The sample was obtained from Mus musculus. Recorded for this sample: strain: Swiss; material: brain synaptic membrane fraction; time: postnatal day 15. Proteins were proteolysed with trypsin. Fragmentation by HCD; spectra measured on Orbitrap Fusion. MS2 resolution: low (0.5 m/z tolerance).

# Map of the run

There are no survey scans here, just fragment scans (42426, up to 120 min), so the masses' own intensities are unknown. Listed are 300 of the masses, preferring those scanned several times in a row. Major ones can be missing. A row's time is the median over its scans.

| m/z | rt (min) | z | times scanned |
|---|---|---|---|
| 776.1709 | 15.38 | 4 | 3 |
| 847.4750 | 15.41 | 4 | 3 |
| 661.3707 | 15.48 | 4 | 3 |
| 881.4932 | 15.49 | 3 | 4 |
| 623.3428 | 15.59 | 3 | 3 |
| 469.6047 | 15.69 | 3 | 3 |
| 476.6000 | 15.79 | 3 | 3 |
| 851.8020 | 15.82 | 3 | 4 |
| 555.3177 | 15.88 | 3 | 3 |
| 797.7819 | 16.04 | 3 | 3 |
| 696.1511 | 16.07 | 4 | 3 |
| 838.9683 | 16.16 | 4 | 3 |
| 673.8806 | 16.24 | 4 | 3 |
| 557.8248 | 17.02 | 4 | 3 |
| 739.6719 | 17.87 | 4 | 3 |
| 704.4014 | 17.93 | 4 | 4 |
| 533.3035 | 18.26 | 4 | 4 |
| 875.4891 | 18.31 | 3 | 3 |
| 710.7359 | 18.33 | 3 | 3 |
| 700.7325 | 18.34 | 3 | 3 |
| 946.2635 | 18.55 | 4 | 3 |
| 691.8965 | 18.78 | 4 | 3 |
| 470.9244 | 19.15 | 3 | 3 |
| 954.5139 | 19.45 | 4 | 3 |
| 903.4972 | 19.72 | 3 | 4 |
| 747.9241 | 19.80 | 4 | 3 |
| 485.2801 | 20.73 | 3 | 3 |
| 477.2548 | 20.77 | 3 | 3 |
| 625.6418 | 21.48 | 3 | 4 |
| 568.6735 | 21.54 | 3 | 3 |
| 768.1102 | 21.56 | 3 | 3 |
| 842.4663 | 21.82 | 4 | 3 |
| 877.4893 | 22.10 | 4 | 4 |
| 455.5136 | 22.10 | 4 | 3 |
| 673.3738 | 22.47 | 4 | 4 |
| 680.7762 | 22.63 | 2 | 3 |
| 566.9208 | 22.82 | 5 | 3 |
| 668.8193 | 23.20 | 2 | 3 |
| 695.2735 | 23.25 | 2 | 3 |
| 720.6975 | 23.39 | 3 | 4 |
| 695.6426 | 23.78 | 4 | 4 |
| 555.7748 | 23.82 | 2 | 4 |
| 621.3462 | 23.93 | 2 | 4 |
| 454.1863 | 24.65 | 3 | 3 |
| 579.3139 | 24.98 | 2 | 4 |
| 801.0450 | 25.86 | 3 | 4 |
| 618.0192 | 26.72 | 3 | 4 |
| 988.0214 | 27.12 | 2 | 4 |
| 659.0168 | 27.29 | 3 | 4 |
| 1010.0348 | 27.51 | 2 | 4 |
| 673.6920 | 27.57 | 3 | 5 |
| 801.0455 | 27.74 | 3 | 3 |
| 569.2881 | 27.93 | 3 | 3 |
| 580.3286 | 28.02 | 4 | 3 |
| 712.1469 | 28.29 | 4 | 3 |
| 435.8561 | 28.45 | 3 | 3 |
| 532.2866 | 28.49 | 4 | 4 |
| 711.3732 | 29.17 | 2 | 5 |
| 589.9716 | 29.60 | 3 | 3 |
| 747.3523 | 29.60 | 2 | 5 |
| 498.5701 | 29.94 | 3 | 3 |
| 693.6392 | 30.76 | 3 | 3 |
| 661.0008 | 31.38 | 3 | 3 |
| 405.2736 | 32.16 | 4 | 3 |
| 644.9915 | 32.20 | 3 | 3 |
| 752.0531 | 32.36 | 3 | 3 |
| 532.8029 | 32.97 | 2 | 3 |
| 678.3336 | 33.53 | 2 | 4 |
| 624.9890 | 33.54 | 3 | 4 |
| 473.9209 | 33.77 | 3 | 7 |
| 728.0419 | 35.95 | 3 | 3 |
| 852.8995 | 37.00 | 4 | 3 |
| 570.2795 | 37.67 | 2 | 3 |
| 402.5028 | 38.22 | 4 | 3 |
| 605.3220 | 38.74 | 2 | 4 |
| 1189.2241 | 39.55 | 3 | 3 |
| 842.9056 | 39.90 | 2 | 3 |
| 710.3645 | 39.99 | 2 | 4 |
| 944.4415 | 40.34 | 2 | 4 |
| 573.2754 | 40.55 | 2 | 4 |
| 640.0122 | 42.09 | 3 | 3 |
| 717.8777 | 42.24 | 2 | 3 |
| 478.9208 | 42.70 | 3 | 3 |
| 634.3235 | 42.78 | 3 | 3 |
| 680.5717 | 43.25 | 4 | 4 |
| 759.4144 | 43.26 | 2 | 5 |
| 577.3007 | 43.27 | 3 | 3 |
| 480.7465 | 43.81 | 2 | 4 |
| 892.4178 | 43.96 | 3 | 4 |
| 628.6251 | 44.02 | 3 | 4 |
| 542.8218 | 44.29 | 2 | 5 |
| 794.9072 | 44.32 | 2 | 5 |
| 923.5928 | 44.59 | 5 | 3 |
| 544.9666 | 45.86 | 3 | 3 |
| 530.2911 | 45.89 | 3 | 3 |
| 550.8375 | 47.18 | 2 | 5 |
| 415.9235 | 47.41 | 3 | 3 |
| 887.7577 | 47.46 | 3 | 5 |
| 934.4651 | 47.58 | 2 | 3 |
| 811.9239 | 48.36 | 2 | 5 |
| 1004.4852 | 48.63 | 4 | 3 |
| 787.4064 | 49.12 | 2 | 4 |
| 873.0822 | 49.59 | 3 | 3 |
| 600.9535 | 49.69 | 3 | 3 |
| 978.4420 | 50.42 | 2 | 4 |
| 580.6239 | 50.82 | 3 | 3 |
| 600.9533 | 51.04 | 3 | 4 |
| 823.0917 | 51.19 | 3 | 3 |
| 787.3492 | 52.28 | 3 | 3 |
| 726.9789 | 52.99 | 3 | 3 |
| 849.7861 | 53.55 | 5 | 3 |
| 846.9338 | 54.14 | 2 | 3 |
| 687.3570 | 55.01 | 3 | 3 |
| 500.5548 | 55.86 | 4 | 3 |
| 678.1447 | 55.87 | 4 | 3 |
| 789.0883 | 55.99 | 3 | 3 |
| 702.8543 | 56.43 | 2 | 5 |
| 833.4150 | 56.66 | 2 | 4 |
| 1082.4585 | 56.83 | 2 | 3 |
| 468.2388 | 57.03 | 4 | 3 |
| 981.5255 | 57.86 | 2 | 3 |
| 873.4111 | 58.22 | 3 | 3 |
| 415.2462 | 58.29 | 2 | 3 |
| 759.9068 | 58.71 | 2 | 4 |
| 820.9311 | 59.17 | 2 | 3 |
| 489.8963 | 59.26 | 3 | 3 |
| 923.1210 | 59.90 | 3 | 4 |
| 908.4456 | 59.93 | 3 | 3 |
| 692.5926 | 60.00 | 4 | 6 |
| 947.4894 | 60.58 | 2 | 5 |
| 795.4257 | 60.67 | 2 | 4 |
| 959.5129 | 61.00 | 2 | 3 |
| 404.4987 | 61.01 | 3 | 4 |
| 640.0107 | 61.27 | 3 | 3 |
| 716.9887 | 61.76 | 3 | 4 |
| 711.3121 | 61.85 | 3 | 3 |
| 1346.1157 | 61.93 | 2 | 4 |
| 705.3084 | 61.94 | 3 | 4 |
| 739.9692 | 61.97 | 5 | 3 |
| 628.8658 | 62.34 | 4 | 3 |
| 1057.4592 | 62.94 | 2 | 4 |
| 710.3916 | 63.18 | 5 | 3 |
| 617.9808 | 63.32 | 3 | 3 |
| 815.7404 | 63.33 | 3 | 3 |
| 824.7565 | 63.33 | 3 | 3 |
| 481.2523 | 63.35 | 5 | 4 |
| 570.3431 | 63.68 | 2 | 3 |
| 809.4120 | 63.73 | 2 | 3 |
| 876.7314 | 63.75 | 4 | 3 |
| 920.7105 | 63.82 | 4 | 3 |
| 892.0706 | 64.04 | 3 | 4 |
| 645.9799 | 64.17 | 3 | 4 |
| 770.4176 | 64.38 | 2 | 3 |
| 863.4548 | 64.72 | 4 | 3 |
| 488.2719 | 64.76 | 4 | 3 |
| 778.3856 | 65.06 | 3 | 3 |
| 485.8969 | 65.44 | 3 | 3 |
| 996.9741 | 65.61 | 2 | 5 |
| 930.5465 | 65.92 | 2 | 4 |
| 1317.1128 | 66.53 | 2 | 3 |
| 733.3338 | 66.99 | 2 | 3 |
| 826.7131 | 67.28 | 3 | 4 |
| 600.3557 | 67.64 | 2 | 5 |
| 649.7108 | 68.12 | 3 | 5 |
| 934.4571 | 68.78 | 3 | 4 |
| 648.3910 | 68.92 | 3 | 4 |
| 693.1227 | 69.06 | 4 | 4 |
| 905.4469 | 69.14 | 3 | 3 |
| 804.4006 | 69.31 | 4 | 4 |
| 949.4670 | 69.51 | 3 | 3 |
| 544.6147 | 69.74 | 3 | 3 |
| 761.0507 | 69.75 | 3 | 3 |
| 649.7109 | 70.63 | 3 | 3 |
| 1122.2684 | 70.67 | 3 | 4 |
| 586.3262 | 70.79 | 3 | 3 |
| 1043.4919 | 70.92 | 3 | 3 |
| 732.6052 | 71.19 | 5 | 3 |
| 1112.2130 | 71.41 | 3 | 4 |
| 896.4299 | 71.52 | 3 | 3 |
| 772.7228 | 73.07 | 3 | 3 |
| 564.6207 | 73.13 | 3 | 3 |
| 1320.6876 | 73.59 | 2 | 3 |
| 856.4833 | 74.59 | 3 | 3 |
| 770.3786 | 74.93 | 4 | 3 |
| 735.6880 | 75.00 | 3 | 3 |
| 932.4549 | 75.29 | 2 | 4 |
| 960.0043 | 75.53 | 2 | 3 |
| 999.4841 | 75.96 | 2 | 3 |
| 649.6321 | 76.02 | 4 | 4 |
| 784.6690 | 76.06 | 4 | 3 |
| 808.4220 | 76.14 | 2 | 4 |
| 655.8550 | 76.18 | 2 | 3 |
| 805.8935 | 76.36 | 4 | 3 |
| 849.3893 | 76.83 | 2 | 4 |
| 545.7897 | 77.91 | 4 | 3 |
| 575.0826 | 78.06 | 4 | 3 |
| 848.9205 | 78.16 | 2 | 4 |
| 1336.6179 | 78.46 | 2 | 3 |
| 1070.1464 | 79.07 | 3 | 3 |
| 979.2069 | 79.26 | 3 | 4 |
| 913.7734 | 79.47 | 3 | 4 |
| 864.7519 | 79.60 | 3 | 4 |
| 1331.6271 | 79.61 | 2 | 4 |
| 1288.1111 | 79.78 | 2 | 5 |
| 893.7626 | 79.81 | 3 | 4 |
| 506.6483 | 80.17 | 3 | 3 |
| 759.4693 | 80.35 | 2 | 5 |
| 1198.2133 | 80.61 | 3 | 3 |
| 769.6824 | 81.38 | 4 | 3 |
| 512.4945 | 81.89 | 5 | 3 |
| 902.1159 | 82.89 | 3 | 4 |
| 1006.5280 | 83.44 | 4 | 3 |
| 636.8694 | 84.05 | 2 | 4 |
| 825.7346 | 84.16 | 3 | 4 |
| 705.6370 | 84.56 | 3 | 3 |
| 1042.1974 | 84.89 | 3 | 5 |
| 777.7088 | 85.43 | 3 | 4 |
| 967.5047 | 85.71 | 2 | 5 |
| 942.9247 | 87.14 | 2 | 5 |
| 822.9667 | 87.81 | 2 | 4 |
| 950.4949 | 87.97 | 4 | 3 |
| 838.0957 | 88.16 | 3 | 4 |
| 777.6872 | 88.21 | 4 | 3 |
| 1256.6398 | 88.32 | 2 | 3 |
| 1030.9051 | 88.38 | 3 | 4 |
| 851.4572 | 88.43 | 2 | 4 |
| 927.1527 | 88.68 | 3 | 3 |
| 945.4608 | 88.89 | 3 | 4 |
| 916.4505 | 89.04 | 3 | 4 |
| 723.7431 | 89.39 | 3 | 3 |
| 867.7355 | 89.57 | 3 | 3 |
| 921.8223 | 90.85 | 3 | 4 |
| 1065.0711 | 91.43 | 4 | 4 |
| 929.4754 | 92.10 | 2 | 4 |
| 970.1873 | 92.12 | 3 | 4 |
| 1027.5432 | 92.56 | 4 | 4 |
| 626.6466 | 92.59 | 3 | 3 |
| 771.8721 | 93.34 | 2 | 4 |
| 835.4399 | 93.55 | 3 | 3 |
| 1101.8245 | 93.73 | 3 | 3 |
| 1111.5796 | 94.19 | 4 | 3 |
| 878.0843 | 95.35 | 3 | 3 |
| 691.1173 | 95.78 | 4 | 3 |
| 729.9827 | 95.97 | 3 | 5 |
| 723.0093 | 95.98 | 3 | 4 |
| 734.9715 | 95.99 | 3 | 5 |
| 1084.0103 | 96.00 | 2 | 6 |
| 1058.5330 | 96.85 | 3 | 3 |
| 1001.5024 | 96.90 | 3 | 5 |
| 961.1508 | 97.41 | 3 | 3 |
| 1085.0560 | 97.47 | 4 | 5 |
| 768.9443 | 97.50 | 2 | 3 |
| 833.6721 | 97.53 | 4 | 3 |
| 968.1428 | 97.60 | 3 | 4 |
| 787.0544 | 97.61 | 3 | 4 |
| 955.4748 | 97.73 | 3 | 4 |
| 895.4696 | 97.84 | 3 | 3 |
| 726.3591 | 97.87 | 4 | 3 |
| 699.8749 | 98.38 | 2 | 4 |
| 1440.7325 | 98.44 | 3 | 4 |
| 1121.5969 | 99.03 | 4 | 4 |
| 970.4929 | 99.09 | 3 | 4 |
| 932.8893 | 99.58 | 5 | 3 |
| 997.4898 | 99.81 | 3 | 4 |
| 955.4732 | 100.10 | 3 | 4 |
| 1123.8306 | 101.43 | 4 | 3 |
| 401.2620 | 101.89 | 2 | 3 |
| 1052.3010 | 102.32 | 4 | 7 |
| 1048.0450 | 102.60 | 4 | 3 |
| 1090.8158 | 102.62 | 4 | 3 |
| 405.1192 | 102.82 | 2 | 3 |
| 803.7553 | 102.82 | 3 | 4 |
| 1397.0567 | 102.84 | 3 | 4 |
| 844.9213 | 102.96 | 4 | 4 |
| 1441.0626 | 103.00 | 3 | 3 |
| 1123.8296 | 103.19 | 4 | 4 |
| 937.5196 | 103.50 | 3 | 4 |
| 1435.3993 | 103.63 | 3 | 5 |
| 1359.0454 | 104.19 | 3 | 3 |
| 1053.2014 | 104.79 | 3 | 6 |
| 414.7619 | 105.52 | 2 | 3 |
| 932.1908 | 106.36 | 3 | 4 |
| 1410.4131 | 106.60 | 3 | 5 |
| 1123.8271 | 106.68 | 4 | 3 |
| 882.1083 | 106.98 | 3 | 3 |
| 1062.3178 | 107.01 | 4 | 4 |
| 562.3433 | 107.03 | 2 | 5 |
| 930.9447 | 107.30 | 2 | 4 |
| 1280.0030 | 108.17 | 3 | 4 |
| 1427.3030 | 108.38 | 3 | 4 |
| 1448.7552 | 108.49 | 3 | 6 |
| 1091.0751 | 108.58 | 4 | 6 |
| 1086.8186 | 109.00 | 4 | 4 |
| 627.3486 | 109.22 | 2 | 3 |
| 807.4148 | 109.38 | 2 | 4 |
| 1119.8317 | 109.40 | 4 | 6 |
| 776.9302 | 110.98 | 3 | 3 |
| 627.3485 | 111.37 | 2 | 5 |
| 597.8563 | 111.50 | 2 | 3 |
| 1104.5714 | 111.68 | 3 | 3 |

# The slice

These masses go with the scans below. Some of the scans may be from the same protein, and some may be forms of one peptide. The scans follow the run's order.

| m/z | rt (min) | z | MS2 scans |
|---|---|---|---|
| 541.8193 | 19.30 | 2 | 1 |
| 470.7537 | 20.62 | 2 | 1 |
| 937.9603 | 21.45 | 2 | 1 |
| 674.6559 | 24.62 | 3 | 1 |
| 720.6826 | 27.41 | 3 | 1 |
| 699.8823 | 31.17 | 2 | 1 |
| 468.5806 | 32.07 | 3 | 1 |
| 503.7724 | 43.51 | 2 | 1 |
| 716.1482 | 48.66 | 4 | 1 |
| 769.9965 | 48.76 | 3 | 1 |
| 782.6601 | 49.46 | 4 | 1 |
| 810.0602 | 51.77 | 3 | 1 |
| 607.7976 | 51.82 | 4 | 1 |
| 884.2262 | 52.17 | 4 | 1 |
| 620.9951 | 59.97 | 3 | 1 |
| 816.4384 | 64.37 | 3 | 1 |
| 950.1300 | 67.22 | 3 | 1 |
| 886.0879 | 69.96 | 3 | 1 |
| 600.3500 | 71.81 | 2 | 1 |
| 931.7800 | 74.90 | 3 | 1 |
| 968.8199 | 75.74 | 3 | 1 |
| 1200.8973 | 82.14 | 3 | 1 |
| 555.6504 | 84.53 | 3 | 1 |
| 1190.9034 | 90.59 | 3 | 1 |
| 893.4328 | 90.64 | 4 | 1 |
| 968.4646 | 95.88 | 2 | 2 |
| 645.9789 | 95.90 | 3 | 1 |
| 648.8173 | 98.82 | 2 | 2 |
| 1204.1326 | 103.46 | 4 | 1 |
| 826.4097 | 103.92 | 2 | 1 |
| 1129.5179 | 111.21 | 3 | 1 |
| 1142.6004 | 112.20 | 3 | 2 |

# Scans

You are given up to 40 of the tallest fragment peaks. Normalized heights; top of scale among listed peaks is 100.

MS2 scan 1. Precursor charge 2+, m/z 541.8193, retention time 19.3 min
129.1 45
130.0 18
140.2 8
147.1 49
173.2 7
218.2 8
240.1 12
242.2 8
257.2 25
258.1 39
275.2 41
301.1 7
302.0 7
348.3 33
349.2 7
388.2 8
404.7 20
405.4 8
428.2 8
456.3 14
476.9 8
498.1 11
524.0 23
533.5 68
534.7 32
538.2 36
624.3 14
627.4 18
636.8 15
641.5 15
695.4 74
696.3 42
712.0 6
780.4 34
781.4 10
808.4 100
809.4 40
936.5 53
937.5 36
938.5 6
Candidates, best first: {"KEPLRSPQK": 0.95}
Peak labels: 808.4 b7; 936.5 b8; 147.1 y1; 129.1 y1-H2O; 275.2 y2; 809.4 b7 iso1; 258.1 b2; 937.5 b8 iso1; 257.2 y2-H2O; 624.3 b5; 240.1 b2-H2O

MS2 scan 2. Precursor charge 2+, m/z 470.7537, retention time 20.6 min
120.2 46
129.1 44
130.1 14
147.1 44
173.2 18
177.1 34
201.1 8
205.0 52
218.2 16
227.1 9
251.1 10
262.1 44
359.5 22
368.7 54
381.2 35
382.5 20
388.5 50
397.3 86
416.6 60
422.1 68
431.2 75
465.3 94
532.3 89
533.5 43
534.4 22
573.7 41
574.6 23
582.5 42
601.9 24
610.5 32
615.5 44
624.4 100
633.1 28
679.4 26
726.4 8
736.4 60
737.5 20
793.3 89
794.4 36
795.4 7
Candidates, best first: {"FGGFTGARK": 0.99}
Peak labels: 532.3 y5; 793.3 y8; 397.3 y8++; 431.2 y4; 736.4 y7; 368.7 y7++; 205.0 b2; 147.1 y1; 262.1 b3; 129.1 y1-H2O; 533.5 y5 iso1; 177.1 a2; 679.4 y6; 737.5 y7 iso1

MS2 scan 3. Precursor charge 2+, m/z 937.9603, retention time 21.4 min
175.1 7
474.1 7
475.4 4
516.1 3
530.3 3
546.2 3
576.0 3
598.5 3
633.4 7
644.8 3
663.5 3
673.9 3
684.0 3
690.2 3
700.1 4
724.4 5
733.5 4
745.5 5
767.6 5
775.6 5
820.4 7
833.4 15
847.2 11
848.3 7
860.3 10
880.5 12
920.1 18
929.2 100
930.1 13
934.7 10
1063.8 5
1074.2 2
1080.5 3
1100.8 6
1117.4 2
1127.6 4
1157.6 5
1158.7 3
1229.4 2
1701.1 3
Candidates, best first: not identified

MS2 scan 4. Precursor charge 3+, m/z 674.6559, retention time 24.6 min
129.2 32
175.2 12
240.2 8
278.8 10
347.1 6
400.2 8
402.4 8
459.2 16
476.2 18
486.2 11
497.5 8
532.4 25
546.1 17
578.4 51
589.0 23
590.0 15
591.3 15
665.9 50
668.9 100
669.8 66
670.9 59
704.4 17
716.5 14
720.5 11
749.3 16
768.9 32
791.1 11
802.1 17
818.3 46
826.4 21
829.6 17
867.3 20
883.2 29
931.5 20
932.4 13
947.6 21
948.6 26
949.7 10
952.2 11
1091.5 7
Candidates, best first: {"KELDHEDSHLNLDETAR": 0.99}
Peak labels: 668.9 prec-H2O+++; 578.4 y10++; 818.3 y7; 768.9 y13++; 883.2 y15++; 589.0 y15+++; 826.4 y14++; 947.6 y16++; 931.5 y8; 867.3 b7; 476.2 y4; 704.4 y6; 546.1 b9++; 829.6 b14-H2O++; 459.2 y4-NH3; 591.3 y5; 716.5 b12++; 932.4 y8 iso1; 175.2 y1; 486.2 b4; 240.2 b2-H2O; 402.4 b10+++; 1091.5 b9; 347.1 y3

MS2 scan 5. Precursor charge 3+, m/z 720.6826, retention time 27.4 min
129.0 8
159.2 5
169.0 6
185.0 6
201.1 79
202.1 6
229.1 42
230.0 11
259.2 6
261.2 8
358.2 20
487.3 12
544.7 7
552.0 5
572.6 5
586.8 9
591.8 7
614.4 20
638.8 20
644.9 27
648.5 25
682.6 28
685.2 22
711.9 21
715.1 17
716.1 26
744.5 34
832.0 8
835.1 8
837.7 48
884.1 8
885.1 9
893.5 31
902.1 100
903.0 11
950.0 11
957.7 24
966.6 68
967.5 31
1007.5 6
Candidates, best first: {"DLEEWNQRQSEQVEKNK": 0.90}
Peak labels: 902.1 y14++; 201.1 a2; 966.6 y15++; 837.7 y13++; 229.1 b2; 744.5 y12++; 682.6 y16+++; 644.9 y15+++; 957.7 y15-H2O++; 358.2 b3; 614.4 y10-H2O++; 715.1 prec-H2O+++; 487.3 b4; 261.2 y2; 129.0 y1-H2O; 1007.5 b16++; 159.2 immonium W

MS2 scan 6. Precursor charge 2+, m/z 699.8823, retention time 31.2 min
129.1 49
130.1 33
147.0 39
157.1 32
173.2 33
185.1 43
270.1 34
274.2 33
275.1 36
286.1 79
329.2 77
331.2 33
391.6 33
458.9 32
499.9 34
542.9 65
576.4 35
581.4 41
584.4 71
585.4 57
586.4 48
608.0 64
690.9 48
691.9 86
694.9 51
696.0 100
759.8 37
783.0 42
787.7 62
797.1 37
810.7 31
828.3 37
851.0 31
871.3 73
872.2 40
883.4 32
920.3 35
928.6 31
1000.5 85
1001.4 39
Candidates, best first: {"LATIEGDDPALRK": 0.99}
Peak labels: 1000.5 y9; 286.1 b3; 871.3 y8; 584.4 y5; 608.0 y11++; 129.1 y1-H2O; 690.9 prec-H2O++; 185.1 b2; 872.2 y8 iso1; 1001.4 y9 iso1; 147.0 y1; 157.1 a2

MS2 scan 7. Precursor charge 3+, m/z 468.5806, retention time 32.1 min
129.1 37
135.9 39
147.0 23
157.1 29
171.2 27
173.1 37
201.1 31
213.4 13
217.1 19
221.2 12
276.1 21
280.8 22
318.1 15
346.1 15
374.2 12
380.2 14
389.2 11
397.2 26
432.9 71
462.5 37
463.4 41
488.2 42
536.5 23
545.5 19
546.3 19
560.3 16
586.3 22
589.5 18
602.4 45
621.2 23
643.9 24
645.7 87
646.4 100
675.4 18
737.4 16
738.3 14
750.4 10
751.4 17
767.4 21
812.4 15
Candidates, best first: {"ISLDYHDIKGSR": 0.99}
Peak labels: 645.7 y11++; 602.4 y10++; 488.2 y8++; 135.9 immonium Y; 462.5 prec-H2O+++; 173.1 a2; 201.1 b2; 157.1 y1-H2O; 280.8 y5++; 546.3 y9++; 675.4 y6; 560.3 y5; 812.4 y7

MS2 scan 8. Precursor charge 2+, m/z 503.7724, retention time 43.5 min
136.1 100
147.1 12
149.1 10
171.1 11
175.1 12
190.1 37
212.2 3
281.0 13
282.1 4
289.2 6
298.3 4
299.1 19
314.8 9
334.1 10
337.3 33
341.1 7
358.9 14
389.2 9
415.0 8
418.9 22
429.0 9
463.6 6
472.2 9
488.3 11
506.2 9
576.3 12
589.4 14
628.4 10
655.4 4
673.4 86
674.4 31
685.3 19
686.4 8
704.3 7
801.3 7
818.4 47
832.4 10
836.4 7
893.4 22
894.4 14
Candidates, best first: none found

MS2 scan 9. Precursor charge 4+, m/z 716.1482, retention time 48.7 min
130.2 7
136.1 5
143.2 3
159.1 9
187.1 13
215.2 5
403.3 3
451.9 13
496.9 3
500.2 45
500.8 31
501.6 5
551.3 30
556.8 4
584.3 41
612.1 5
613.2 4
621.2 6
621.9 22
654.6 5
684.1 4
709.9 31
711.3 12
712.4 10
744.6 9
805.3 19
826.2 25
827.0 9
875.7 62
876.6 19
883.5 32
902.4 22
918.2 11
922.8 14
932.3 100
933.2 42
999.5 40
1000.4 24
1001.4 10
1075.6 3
Candidates, best first: {"TISKPRGPVRAPQVYVLPPPAEEMTK": 0.90}
Peak labels: 932.3 b17++; 875.7 b16++; 500.2 y9++; 584.3 b16+++; 999.5 y9; 883.5 y24+++; 551.3 b15+++; 826.2 b15++; 1000.4 y9 iso1; 902.4 y8; 621.9 b17+++ or b12-H2O++; 805.3 y7; 451.9 y8++; 187.1 a2; 744.6 b14++; 136.1 immonium Y; 215.2 b2; 556.8 y10++; 496.9 b14+++; 403.3 y7++; 1075.6 b10-NH3

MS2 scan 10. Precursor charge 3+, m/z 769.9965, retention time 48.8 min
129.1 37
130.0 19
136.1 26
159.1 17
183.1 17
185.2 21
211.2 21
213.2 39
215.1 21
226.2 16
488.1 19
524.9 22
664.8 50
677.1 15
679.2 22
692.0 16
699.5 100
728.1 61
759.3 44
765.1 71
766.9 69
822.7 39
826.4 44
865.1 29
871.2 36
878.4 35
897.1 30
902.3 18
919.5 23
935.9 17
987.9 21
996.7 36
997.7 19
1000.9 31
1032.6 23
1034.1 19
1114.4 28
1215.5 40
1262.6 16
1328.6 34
Candidates, best first: not identified

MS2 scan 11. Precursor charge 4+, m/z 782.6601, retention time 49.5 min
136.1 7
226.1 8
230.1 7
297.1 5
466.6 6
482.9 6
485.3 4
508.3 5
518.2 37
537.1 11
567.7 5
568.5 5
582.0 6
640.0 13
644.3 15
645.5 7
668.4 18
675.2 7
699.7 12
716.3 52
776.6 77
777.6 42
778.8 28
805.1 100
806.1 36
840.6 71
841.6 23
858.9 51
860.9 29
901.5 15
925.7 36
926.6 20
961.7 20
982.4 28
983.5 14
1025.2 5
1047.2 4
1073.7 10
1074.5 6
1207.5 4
Candidates, best first: {"DNIGRNQPSPQAGLAGPGPAGYGAARPTIPAR": 0.90}
Peak labels: 805.1 y17++; 776.6 y16++; 840.6 y18++; 716.3 y23+++; 518.2 y16+++; 925.7 y20++; 982.4 b9; 668.4 b13++; 983.5 b9 iso1; 640.0 b12++; 699.7 y14++; 537.1 y17+++; 1073.7 y23++; 136.1 immonium Y; 230.1 b2; 1025.2 y22++; 1207.5 b11

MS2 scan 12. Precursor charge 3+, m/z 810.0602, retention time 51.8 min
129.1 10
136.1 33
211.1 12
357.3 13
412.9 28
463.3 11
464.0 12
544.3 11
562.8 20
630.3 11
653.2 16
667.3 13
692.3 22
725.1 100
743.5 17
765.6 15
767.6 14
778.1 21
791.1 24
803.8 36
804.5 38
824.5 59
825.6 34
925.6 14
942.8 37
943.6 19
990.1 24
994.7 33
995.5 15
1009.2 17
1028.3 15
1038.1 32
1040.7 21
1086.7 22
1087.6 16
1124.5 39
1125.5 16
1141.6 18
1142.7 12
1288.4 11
Candidates, best first: {"AEWRSSYEDYTDTPLEKPLK": 0.90}
Peak labels: 824.5 y7; 1124.5 b9; 825.6 y7 iso1; 136.1 immonium Y; 412.9 y7++; 1040.7 y9; 1141.6 y10 or b19++; 743.5 b12-H2O++ or y18+++; 653.2 y11++; 1125.5 b9 iso1; 925.6 y8; 357.3 y3; 630.3 b5; 463.3 y8++; 129.1 y1-H2O

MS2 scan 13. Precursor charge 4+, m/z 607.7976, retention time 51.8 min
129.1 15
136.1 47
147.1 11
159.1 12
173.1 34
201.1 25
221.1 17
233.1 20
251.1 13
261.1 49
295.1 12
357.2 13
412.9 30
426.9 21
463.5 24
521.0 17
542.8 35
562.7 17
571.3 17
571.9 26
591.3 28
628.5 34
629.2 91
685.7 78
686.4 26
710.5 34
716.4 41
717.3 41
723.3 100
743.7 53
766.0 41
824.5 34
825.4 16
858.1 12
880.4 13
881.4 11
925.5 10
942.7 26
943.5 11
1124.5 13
Same neutral mass as scan 12, in a different charge state and at about the same time. The peaks in common include that scan's b9, y3, y7, y7++, y8 and y8++.
Candidates, best first: {"AEWRSSYEDYTDTPLEKPLK": 0.99}
Peak labels: 136.1 immonium Y; 824.5 y7; 710.5 y12++; 173.1 a2; 412.9 y7++; 201.1 b2; 463.5 y8++; 562.7 b9++ or y10-H2O++; 521.0 y9++; 571.3 y10++ or y14+++; 825.4 y7 iso1; 129.1 y1-H2O; 1124.5 b9; 880.4 b7; 357.2 y3; 159.1 immonium W; 147.1 y1; 925.5 y8

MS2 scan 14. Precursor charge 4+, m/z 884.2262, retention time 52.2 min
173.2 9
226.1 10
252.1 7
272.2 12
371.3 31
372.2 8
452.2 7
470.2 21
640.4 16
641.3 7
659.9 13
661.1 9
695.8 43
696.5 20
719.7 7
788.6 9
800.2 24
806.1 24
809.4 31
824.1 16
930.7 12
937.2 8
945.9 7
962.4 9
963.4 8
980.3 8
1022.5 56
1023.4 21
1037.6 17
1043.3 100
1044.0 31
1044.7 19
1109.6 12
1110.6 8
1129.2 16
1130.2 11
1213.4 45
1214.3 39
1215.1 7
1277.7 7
Candidates, best first: {"TAVVVPQSQAQPATAPQAAAAQEPGIQAPVRQQPK": 0.90}
Peak labels: 1043.3 y20++; 1022.5 y30+++; 1213.4 y24++; 695.8 y20+++; 371.3 b4; 809.4 y24+++; 470.2 b5; 824.1 y15++; 1129.2 y22++; 659.9 y12++; 272.2 b3; 930.7 y18++; 1109.6 b11; 173.2 b2; 788.6 y14++; 980.3 b21++; 1110.6 b11 iso1; 719.7 y21+++; 1277.7 b13; 452.2 b5-H2O

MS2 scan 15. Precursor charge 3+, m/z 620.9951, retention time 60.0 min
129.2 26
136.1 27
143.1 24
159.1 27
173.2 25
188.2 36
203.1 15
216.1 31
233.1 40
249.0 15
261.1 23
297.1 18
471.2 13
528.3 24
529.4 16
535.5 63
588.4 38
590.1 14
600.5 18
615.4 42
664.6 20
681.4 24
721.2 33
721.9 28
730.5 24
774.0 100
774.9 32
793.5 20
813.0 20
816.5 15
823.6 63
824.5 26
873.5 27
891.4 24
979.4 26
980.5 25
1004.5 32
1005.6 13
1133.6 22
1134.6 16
Candidates, best first: {"NTVSVNLELTAEEWKK": 0.99}
Peak labels: 774.0 y13++; 823.6 y14++; 188.2 a2; 1004.5 y8; 216.1 b2; 873.5 y7-H2O; 159.1 immonium W; 730.5 y12++; 891.4 y7; 1133.6 y9; 297.1 b3-H2O; 1134.6 y9 iso1; 590.1 y4; 1005.6 y8 iso1

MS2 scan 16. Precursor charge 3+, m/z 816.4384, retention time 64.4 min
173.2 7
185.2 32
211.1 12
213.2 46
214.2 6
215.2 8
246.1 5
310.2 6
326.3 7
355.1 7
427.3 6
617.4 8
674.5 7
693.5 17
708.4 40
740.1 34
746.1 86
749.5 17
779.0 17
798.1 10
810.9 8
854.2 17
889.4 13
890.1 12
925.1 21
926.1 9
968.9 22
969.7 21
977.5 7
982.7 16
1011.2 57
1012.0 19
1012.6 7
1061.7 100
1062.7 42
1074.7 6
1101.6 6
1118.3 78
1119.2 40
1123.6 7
Candidates, best first: {"IVITGDAALDHDQALAQAIREAR": 0.90}
Peak labels: 1061.7 y20++; 746.1 y21+++; 1118.3 y21++; 1011.2 y19++; 213.2 b2; 708.4 y20+++; 740.1 y13++; 185.2 a2; 925.1 y17++; 854.2 y15++; 779.0 y22+++; 982.7 y18++; 889.4 y16++; 617.4 y17+++; 674.5 y19+++; 326.3 b3; 1101.6 b21++; 427.3 b4; 246.1 y2

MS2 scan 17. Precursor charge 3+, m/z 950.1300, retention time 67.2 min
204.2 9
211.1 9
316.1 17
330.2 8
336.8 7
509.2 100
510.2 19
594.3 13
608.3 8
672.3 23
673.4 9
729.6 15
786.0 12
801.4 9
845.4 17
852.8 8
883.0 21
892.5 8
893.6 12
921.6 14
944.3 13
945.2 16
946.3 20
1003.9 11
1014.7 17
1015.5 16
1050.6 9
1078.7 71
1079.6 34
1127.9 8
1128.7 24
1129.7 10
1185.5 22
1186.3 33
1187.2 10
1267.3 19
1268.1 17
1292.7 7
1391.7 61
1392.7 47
Candidates, best first: {"SDIYDVGAGQHLELDYASLEPSRQGK": 0.90}
Peak labels: 1078.7 y20++; 672.3 y6; 1185.5 y22++; 883.0 y24+++; 1267.3 y23++; 316.1 b3; 1014.7 y18++; 594.3 b5; 944.3 prec-H2O+++; 204.2 y2; 801.4 y7; 673.4 y6 iso1; 1127.9 y21++; 336.8 y6++

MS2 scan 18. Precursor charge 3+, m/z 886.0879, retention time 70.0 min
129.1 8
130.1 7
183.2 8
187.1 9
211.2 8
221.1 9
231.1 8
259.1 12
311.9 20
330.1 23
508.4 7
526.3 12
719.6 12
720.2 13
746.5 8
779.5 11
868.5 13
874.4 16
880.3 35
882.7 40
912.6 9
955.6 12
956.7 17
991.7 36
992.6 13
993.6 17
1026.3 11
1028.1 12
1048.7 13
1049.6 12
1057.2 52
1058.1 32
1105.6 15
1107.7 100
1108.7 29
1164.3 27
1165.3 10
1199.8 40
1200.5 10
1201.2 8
Candidates, best first: {"EEALTMAFRGEQSTGENSLEDLTK": 0.90}
Peak labels: 1107.7 y20++; 1057.2 y19++; 882.7 y16++; 1199.8 y22++; 991.7 y18++; 880.3 prec-H2O+++; 1164.3 y21++; 330.1 b3; 1105.6 y10; 1048.7 y9 or y19-NH3++; 526.3 b5-H2O; 259.1 b2; 231.1 a2; 129.1 y1-H2O

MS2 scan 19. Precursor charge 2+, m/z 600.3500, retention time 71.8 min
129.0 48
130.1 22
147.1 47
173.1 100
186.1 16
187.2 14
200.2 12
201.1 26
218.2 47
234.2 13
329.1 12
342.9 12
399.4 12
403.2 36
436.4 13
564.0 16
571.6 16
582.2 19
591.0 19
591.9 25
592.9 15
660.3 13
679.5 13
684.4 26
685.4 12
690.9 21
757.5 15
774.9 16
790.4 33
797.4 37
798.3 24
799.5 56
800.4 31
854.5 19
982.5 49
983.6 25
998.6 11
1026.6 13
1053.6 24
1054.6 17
Candidates, best first: {"[Acetyl]-MLRQILGQAK": 0.99}
Peak labels: 982.5 b8; 129.0 y1-H2O; 147.1 y1; 218.2 y2; 797.4 b6; 403.2 y4; 201.1 y2-NH3; 684.4 b5; 983.6 b8 iso1; 1053.6 b9; 798.3 b6 iso1; 854.5 b7; 1054.6 b9 iso1; 757.5 y7; 1026.6 y9; 200.2 y2-H2O; 342.9 b5++; 685.4 b5 iso1; 399.4 b6++; 329.1 y3-NH3

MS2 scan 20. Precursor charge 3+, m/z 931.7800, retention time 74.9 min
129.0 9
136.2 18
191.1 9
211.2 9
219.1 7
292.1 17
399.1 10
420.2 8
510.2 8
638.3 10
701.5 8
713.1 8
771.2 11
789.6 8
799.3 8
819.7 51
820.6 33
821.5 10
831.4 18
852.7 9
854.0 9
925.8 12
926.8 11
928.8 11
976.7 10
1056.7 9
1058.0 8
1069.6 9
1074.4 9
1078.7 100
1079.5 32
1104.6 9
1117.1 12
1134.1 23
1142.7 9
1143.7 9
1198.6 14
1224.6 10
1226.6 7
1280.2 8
Candidates, best first: {"AFYQQPDADTIGYVASEEAFVKESK": 0.60, "other": 0.40}
Peak labels: 1078.7 y20++; 136.2 immonium Y; 925.8 prec-H2O+++; 928.8 b17++; 1224.6 y11; 638.3 b5; 1142.7 y21++; 129.0 y1-H2O; 191.1 a2; 1069.6 y20-H2O++; 510.2 b4; 219.1 b2

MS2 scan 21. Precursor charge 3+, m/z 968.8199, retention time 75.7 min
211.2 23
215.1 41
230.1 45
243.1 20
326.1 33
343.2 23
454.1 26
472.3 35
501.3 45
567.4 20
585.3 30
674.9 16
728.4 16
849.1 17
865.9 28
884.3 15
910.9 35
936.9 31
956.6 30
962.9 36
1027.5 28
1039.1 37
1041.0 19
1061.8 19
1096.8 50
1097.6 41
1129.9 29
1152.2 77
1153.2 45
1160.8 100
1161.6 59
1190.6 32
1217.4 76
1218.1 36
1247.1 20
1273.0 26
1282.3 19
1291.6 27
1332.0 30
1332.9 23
Candidates, best first: {"EITQIQDTNDINDITYADLNLPKEK": 0.90}
Peak labels: 1160.8 y20++; 1217.4 y21++; 1096.8 y19++; 501.3 y4; 215.1 a2; 1039.1 y18++; 962.9 prec-H2O+++; 472.3 b4; 326.1 b3-H2O; 1190.6 y10; 956.6 y8; 585.3 b5; 1332.0 y23++; 1027.5 y9; 1291.6 y11; 454.1 b4-H2O; 567.4 b5-H2O; 243.1 b2; 728.4 y6

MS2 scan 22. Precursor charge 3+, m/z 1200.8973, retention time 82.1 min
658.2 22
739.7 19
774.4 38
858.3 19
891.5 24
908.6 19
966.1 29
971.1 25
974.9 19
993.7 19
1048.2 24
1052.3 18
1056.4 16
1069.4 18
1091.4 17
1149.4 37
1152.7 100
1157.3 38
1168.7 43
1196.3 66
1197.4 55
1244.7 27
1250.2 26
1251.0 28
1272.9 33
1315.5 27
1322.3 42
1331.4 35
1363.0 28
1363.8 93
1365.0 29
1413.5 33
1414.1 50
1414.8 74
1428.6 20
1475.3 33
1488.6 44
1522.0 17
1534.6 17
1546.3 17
Candidates, best first: no reliable match

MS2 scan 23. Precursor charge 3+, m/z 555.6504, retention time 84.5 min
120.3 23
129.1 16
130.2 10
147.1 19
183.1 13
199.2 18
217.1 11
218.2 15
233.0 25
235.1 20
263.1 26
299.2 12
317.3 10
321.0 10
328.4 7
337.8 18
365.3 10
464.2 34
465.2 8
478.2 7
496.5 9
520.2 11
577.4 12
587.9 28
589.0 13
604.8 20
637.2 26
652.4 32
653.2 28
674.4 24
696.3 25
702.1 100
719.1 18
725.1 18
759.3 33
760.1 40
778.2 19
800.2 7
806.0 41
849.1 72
Candidates, best first: {"FDVEIRSVQLLFAK": 0.99}
Peak labels: 702.1 y12++; 759.3 y13++; 652.4 y11++; 587.9 y10++; 263.1 b2; 235.1 a2; 147.1 y1; 129.1 y1-H2O; 218.2 y2; 183.1 y3++; 365.3 y3; 478.2 y4

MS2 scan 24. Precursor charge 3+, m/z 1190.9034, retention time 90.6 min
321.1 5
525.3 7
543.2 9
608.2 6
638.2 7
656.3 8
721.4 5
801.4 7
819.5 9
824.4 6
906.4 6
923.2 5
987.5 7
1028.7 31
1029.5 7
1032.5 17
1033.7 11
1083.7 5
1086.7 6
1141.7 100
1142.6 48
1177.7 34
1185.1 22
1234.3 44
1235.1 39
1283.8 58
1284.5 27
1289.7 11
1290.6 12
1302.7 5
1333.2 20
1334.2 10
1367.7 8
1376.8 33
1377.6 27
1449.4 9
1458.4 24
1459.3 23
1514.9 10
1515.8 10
Candidates, best first: {"LGDGSLLYSVVNAPEPDADEEETHPVDLSSLSSK": 0.90}
Peak labels: 1141.7 y21++; 1283.8 y24++; 1234.3 y23++; 1376.8 y26++; 1028.7 y19++; 1458.4 y27++; 1185.1 prec-H2O+++; 1333.2 y25++; 1032.5 y10; 1289.7 b13; 1514.9 y28++; 543.2 b6; 1449.4 y27-H2O++; 819.5 b8; 656.3 b7; 1367.7 y26-H2O++; 525.3 b6-H2O; 638.2 b7-H2O; 987.5 b10-H2O; 801.4 b8-H2O; 608.2 y6; 906.4 b9; 721.4 y7; 321.1 y3

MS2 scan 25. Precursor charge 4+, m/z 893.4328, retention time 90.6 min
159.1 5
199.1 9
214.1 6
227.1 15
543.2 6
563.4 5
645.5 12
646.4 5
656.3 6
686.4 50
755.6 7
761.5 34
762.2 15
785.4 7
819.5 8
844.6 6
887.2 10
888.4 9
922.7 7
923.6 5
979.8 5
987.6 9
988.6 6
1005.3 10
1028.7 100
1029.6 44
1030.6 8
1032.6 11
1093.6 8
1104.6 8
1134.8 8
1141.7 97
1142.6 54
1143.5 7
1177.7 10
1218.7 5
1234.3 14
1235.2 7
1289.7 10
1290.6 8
Same neutral mass as scan 24, at another charge and at about the same time. Shared peaks include scan 24's b6, b7, b13, y10, y19++, y21++ and y23++.
Candidates, best first: {"LGDGSLLYSVVNAPEPDADEEETHPVDLSSLSSK": 0.90}
Peak labels: 1028.7 y19++; 1141.7 y21++; 686.4 y19+++; 761.5 y21+++; 1234.3 y23++; 645.5 b13++; 1032.6 y10; 1005.3 b10; 887.2 y16++; 1289.7 b13; 987.6 b10-H2O; 1104.6 b11; 1290.6 b13 iso1; 922.7 y17++; 988.6 b10-H2O iso1; 543.2 b6; 656.3 b7; 1218.7 b12

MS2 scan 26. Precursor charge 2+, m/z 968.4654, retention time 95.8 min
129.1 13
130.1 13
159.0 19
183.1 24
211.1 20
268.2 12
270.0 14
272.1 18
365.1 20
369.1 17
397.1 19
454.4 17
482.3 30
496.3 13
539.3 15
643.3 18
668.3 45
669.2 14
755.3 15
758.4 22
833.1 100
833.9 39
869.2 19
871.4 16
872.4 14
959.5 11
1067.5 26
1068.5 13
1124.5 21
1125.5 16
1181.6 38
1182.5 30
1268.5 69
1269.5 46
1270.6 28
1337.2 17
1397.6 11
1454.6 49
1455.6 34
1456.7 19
Candidates, best first: {"VGDPLGESGGPVLDFMSMK": 0.99}
Peak labels: 833.1 y16++; 1268.5 y12; 1454.6 y14; 1269.5 y12 iso1; 668.3 b7; 1181.6 y11; 1455.6 y14 iso1; 1182.5 y11 iso1; 482.3 b5; 1067.5 y9; 758.4 y6; 1124.5 y10; 365.1 y3; 643.3 y5; 272.1 b3; 369.1 b4; 454.4 a5; 871.4 y7; 1125.5 y10 iso1; 539.3 b6; 755.3 b8; 669.2 b7 iso1; 1068.5 y9 iso1; 130.1 y1-NH3; 129.1 a2 or y1-H2O; 496.3 y4; 959.5 prec-H2O++; 1397.6 y13

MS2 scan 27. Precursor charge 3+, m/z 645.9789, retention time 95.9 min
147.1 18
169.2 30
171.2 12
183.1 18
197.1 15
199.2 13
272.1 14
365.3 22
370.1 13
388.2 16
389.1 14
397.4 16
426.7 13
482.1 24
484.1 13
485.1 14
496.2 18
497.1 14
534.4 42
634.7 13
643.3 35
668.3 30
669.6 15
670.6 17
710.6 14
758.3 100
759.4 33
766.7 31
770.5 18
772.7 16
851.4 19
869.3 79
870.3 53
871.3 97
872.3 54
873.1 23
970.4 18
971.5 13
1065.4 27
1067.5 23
Same neutral mass as scan 26, at another charge and at about the same time. The peaks in common include scan 26's b3, b5, b7, y4, y5, y6, y7 and y9.
Candidates, best first: {"VGDPLGESGGPVLDFMSMK": 0.99}
Peak labels: 758.3 y6; 871.3 y7; 869.3 b10; 872.3 y7 iso1; 870.3 b10 iso1; 534.4 y9++; 643.3 y5; 759.4 y6 iso1; 668.3 b7; 1065.4 b12; 482.1 b5; 1067.5 y9; 496.2 y4; 970.4 y8; 147.1 y1; 183.1 y3++; 272.1 b3; 634.7 y12++; 484.1 b11++; 971.5 y8 iso1

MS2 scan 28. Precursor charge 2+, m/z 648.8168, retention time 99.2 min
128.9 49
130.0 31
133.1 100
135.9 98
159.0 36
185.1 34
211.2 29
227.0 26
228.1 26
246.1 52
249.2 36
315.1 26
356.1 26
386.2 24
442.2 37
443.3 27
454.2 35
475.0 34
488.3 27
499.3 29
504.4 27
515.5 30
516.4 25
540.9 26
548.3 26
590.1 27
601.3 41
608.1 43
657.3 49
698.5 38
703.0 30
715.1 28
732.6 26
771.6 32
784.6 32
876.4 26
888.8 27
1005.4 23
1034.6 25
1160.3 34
Candidates, best first: unknown

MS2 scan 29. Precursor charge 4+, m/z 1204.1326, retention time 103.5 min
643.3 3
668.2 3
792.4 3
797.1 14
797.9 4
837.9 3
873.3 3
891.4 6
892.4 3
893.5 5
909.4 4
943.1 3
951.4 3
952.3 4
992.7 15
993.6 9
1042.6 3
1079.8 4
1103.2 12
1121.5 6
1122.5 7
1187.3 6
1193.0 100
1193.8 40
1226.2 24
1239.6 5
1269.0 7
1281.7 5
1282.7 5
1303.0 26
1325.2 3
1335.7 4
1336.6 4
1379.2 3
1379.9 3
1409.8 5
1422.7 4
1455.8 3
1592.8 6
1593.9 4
Candidates, best first: not identified

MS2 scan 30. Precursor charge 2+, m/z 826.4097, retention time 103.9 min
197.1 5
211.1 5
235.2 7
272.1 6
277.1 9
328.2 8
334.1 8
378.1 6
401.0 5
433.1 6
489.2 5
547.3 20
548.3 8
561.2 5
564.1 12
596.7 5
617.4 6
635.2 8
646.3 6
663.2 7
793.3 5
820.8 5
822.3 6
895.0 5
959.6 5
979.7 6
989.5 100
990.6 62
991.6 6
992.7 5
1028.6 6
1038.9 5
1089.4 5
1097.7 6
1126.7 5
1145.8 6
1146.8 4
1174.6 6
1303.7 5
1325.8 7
Candidates, best first: {"DDFEGVPVFVPFQR": 0.99}
Peak labels: 989.5 y8; 990.6 y8 iso1; 547.3 y4; 564.1 b5; 635.2 a6; 548.3 y4 iso1; 663.2 b6; 1174.6 a11; 433.1 y3-NH3; 378.1 b3; 646.3 y5; 793.3 y6; 489.2 b4-H2O

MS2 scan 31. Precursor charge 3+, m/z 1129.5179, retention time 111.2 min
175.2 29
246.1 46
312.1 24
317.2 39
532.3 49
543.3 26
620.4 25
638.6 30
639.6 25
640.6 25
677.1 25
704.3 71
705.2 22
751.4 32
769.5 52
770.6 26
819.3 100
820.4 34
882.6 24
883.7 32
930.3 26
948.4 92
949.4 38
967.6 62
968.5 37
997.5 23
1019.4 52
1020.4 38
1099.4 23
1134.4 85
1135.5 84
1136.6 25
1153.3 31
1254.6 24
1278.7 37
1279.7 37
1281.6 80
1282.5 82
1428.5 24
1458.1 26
Candidates, best first: {"ALLGTSLLLDGVESESDEEFFDAEDGDSQAAR": 0.99}
Peak labels: 819.3 y8; 948.4 y9; 1134.4 y11; 1282.5 b13; 1281.6 y12; 704.3 y7; 1019.4 y10; 769.5 b8; 532.3 y5; 246.1 y2; 317.2 y3; 949.4 y9 iso1; 1020.4 y10 iso1; 820.4 y8 iso1; 751.4 b8-H2O; 175.2 y1; 543.3 b6; 930.3 y9-H2O; 770.6 b8 iso1; 1428.5 y13; 882.6 b9; 1254.6 a13; 997.5 b10; 705.2 y7 iso1

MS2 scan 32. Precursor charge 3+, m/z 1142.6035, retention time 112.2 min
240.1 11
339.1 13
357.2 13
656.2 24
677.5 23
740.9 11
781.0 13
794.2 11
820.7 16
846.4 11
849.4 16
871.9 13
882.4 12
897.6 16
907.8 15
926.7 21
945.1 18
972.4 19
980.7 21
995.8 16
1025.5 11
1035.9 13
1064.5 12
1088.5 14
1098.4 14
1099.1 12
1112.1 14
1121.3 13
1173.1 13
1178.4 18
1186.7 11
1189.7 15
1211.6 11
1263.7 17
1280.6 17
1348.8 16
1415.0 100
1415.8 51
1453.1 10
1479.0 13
Candidates, best first: {"EQVLQPVSAEVLELDIREVYQPGSVLDFPR": 0.60, "other": 0.40}
Peak labels: 1415.0 y25++; 677.5 b6-H2O; 849.4 y22+++; 357.2 b3; 1479.0 y26++; 339.1 b3-H2O; 1173.1 y20++; 882.4 b16++; 1064.5 b10-NH3; 1211.6 b21-NH3++ or b21-H2O++; 240.1 b2-H2O; 1025.5 b18++

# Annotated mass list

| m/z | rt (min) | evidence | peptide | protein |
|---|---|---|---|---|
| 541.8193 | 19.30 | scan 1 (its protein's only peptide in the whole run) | KEPLRSPQK | Slc38a4 (rests on one peptide) |
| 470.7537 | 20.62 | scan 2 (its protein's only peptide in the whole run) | FGGFTGARK | Pnoc (rests on one peptide) |
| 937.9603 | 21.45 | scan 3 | unassigned | - |
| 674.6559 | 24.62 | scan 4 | KELDHEDSHLNLDETAR | Brd9 |
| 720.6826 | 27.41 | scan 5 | DLEEWNQRQSEQVEKNK | Cltb |
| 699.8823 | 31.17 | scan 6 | LATIEGDDPALRK | Psd2 |
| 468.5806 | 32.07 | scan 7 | ISLDYHDIKGSR | Vps13c |
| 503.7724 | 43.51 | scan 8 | unassigned | - |
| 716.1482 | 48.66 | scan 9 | TISKPRGPVRAPQVYVLPPPAEEMTK | Ig gamma-2A chain C region secreted form (P01864) |
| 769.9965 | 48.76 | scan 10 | unassigned | - |
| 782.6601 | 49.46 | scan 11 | DNIGRNQPSPQAGLAGPGPAGYGAARPTIPAR | Synj1 |
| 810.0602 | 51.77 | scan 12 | AEWRSSYEDYTDTPLEKPLK | Brd9 |
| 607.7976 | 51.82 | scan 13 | AEWRSSYEDYTDTPLEKPLK | Brd9 |
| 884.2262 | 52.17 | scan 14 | TAVVVPQSQAQPATAPQAAAAQEPGIQAPVRQQPK | a variant or close relative of Aak1 |
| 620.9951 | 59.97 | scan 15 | NTVSVNLELTAEEWKK | Kif5c |
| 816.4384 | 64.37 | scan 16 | IVITGDAALDHDQALAQAIREAR | Epb41l2 |
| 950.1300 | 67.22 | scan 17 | SDIYDVGAGQHLELDYASLEPSRQGK | Vps13c |
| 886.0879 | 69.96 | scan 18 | EEALTMAFRGEQSTGENSLEDLTK | Asap1 |
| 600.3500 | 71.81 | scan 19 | [Acetyl]-MLRQILGQAK | Ndufa4 |
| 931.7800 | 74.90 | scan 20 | AFYQQPDADTIGYVASEEAFVKESK (uncertain) | Cltb, if the peptide is right |
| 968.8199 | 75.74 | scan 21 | EITQIQDTNDINDITYADLNLPKEK | Ptpns1 |
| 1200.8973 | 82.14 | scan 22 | unassigned | - |
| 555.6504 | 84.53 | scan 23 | FDVEIRSVQLLFAK | Vps13c |
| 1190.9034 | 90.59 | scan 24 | LGDGSLLYSVVNAPEPDADEEETHPVDLSSLSSK | Brd9 |
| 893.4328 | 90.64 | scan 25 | LGDGSLLYSVVNAPEPDADEEETHPVDLSSLSSK | Brd9 |
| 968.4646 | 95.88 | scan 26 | VGDPLGESGGPVLDFMSMK | Brd9 |
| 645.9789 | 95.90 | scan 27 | VGDPLGESGGPVLDFMSMK | Brd9 |
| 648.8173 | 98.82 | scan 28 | unassigned | - |
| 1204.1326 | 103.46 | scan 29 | unassigned | - |
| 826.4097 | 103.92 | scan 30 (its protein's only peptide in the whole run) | DDFEGVPVFVPFQR | Zfp41 (rests on one peptide) |
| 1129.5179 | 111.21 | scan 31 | ALLGTSLLLDGVESESDEEFFDAEDGDSQAAR | Vps13c |
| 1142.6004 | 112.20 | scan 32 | EQVLQPVSAEVLELDIREVYQPGSVLDFPR (uncertain) | Gnl1, if the peptide is right |

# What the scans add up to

- Scans 4, 12, 13, 24, 25, 26 and 27: 4 peptides of Bromodomain-containing protein 9 (Brd9, Q3UQU0). These scans cover residues 10-29, 328-361, 474-492 and 512-528 of its 596 residues.
- Scans 7, 17, 23 and 31: 4 peptides of Intermembrane lipid transfer protein VPS13C (Vps13c, Q8BX70). These scans cover residues 748-761, 858-889, 961-972 and 2446-2471 of its 3748 residues.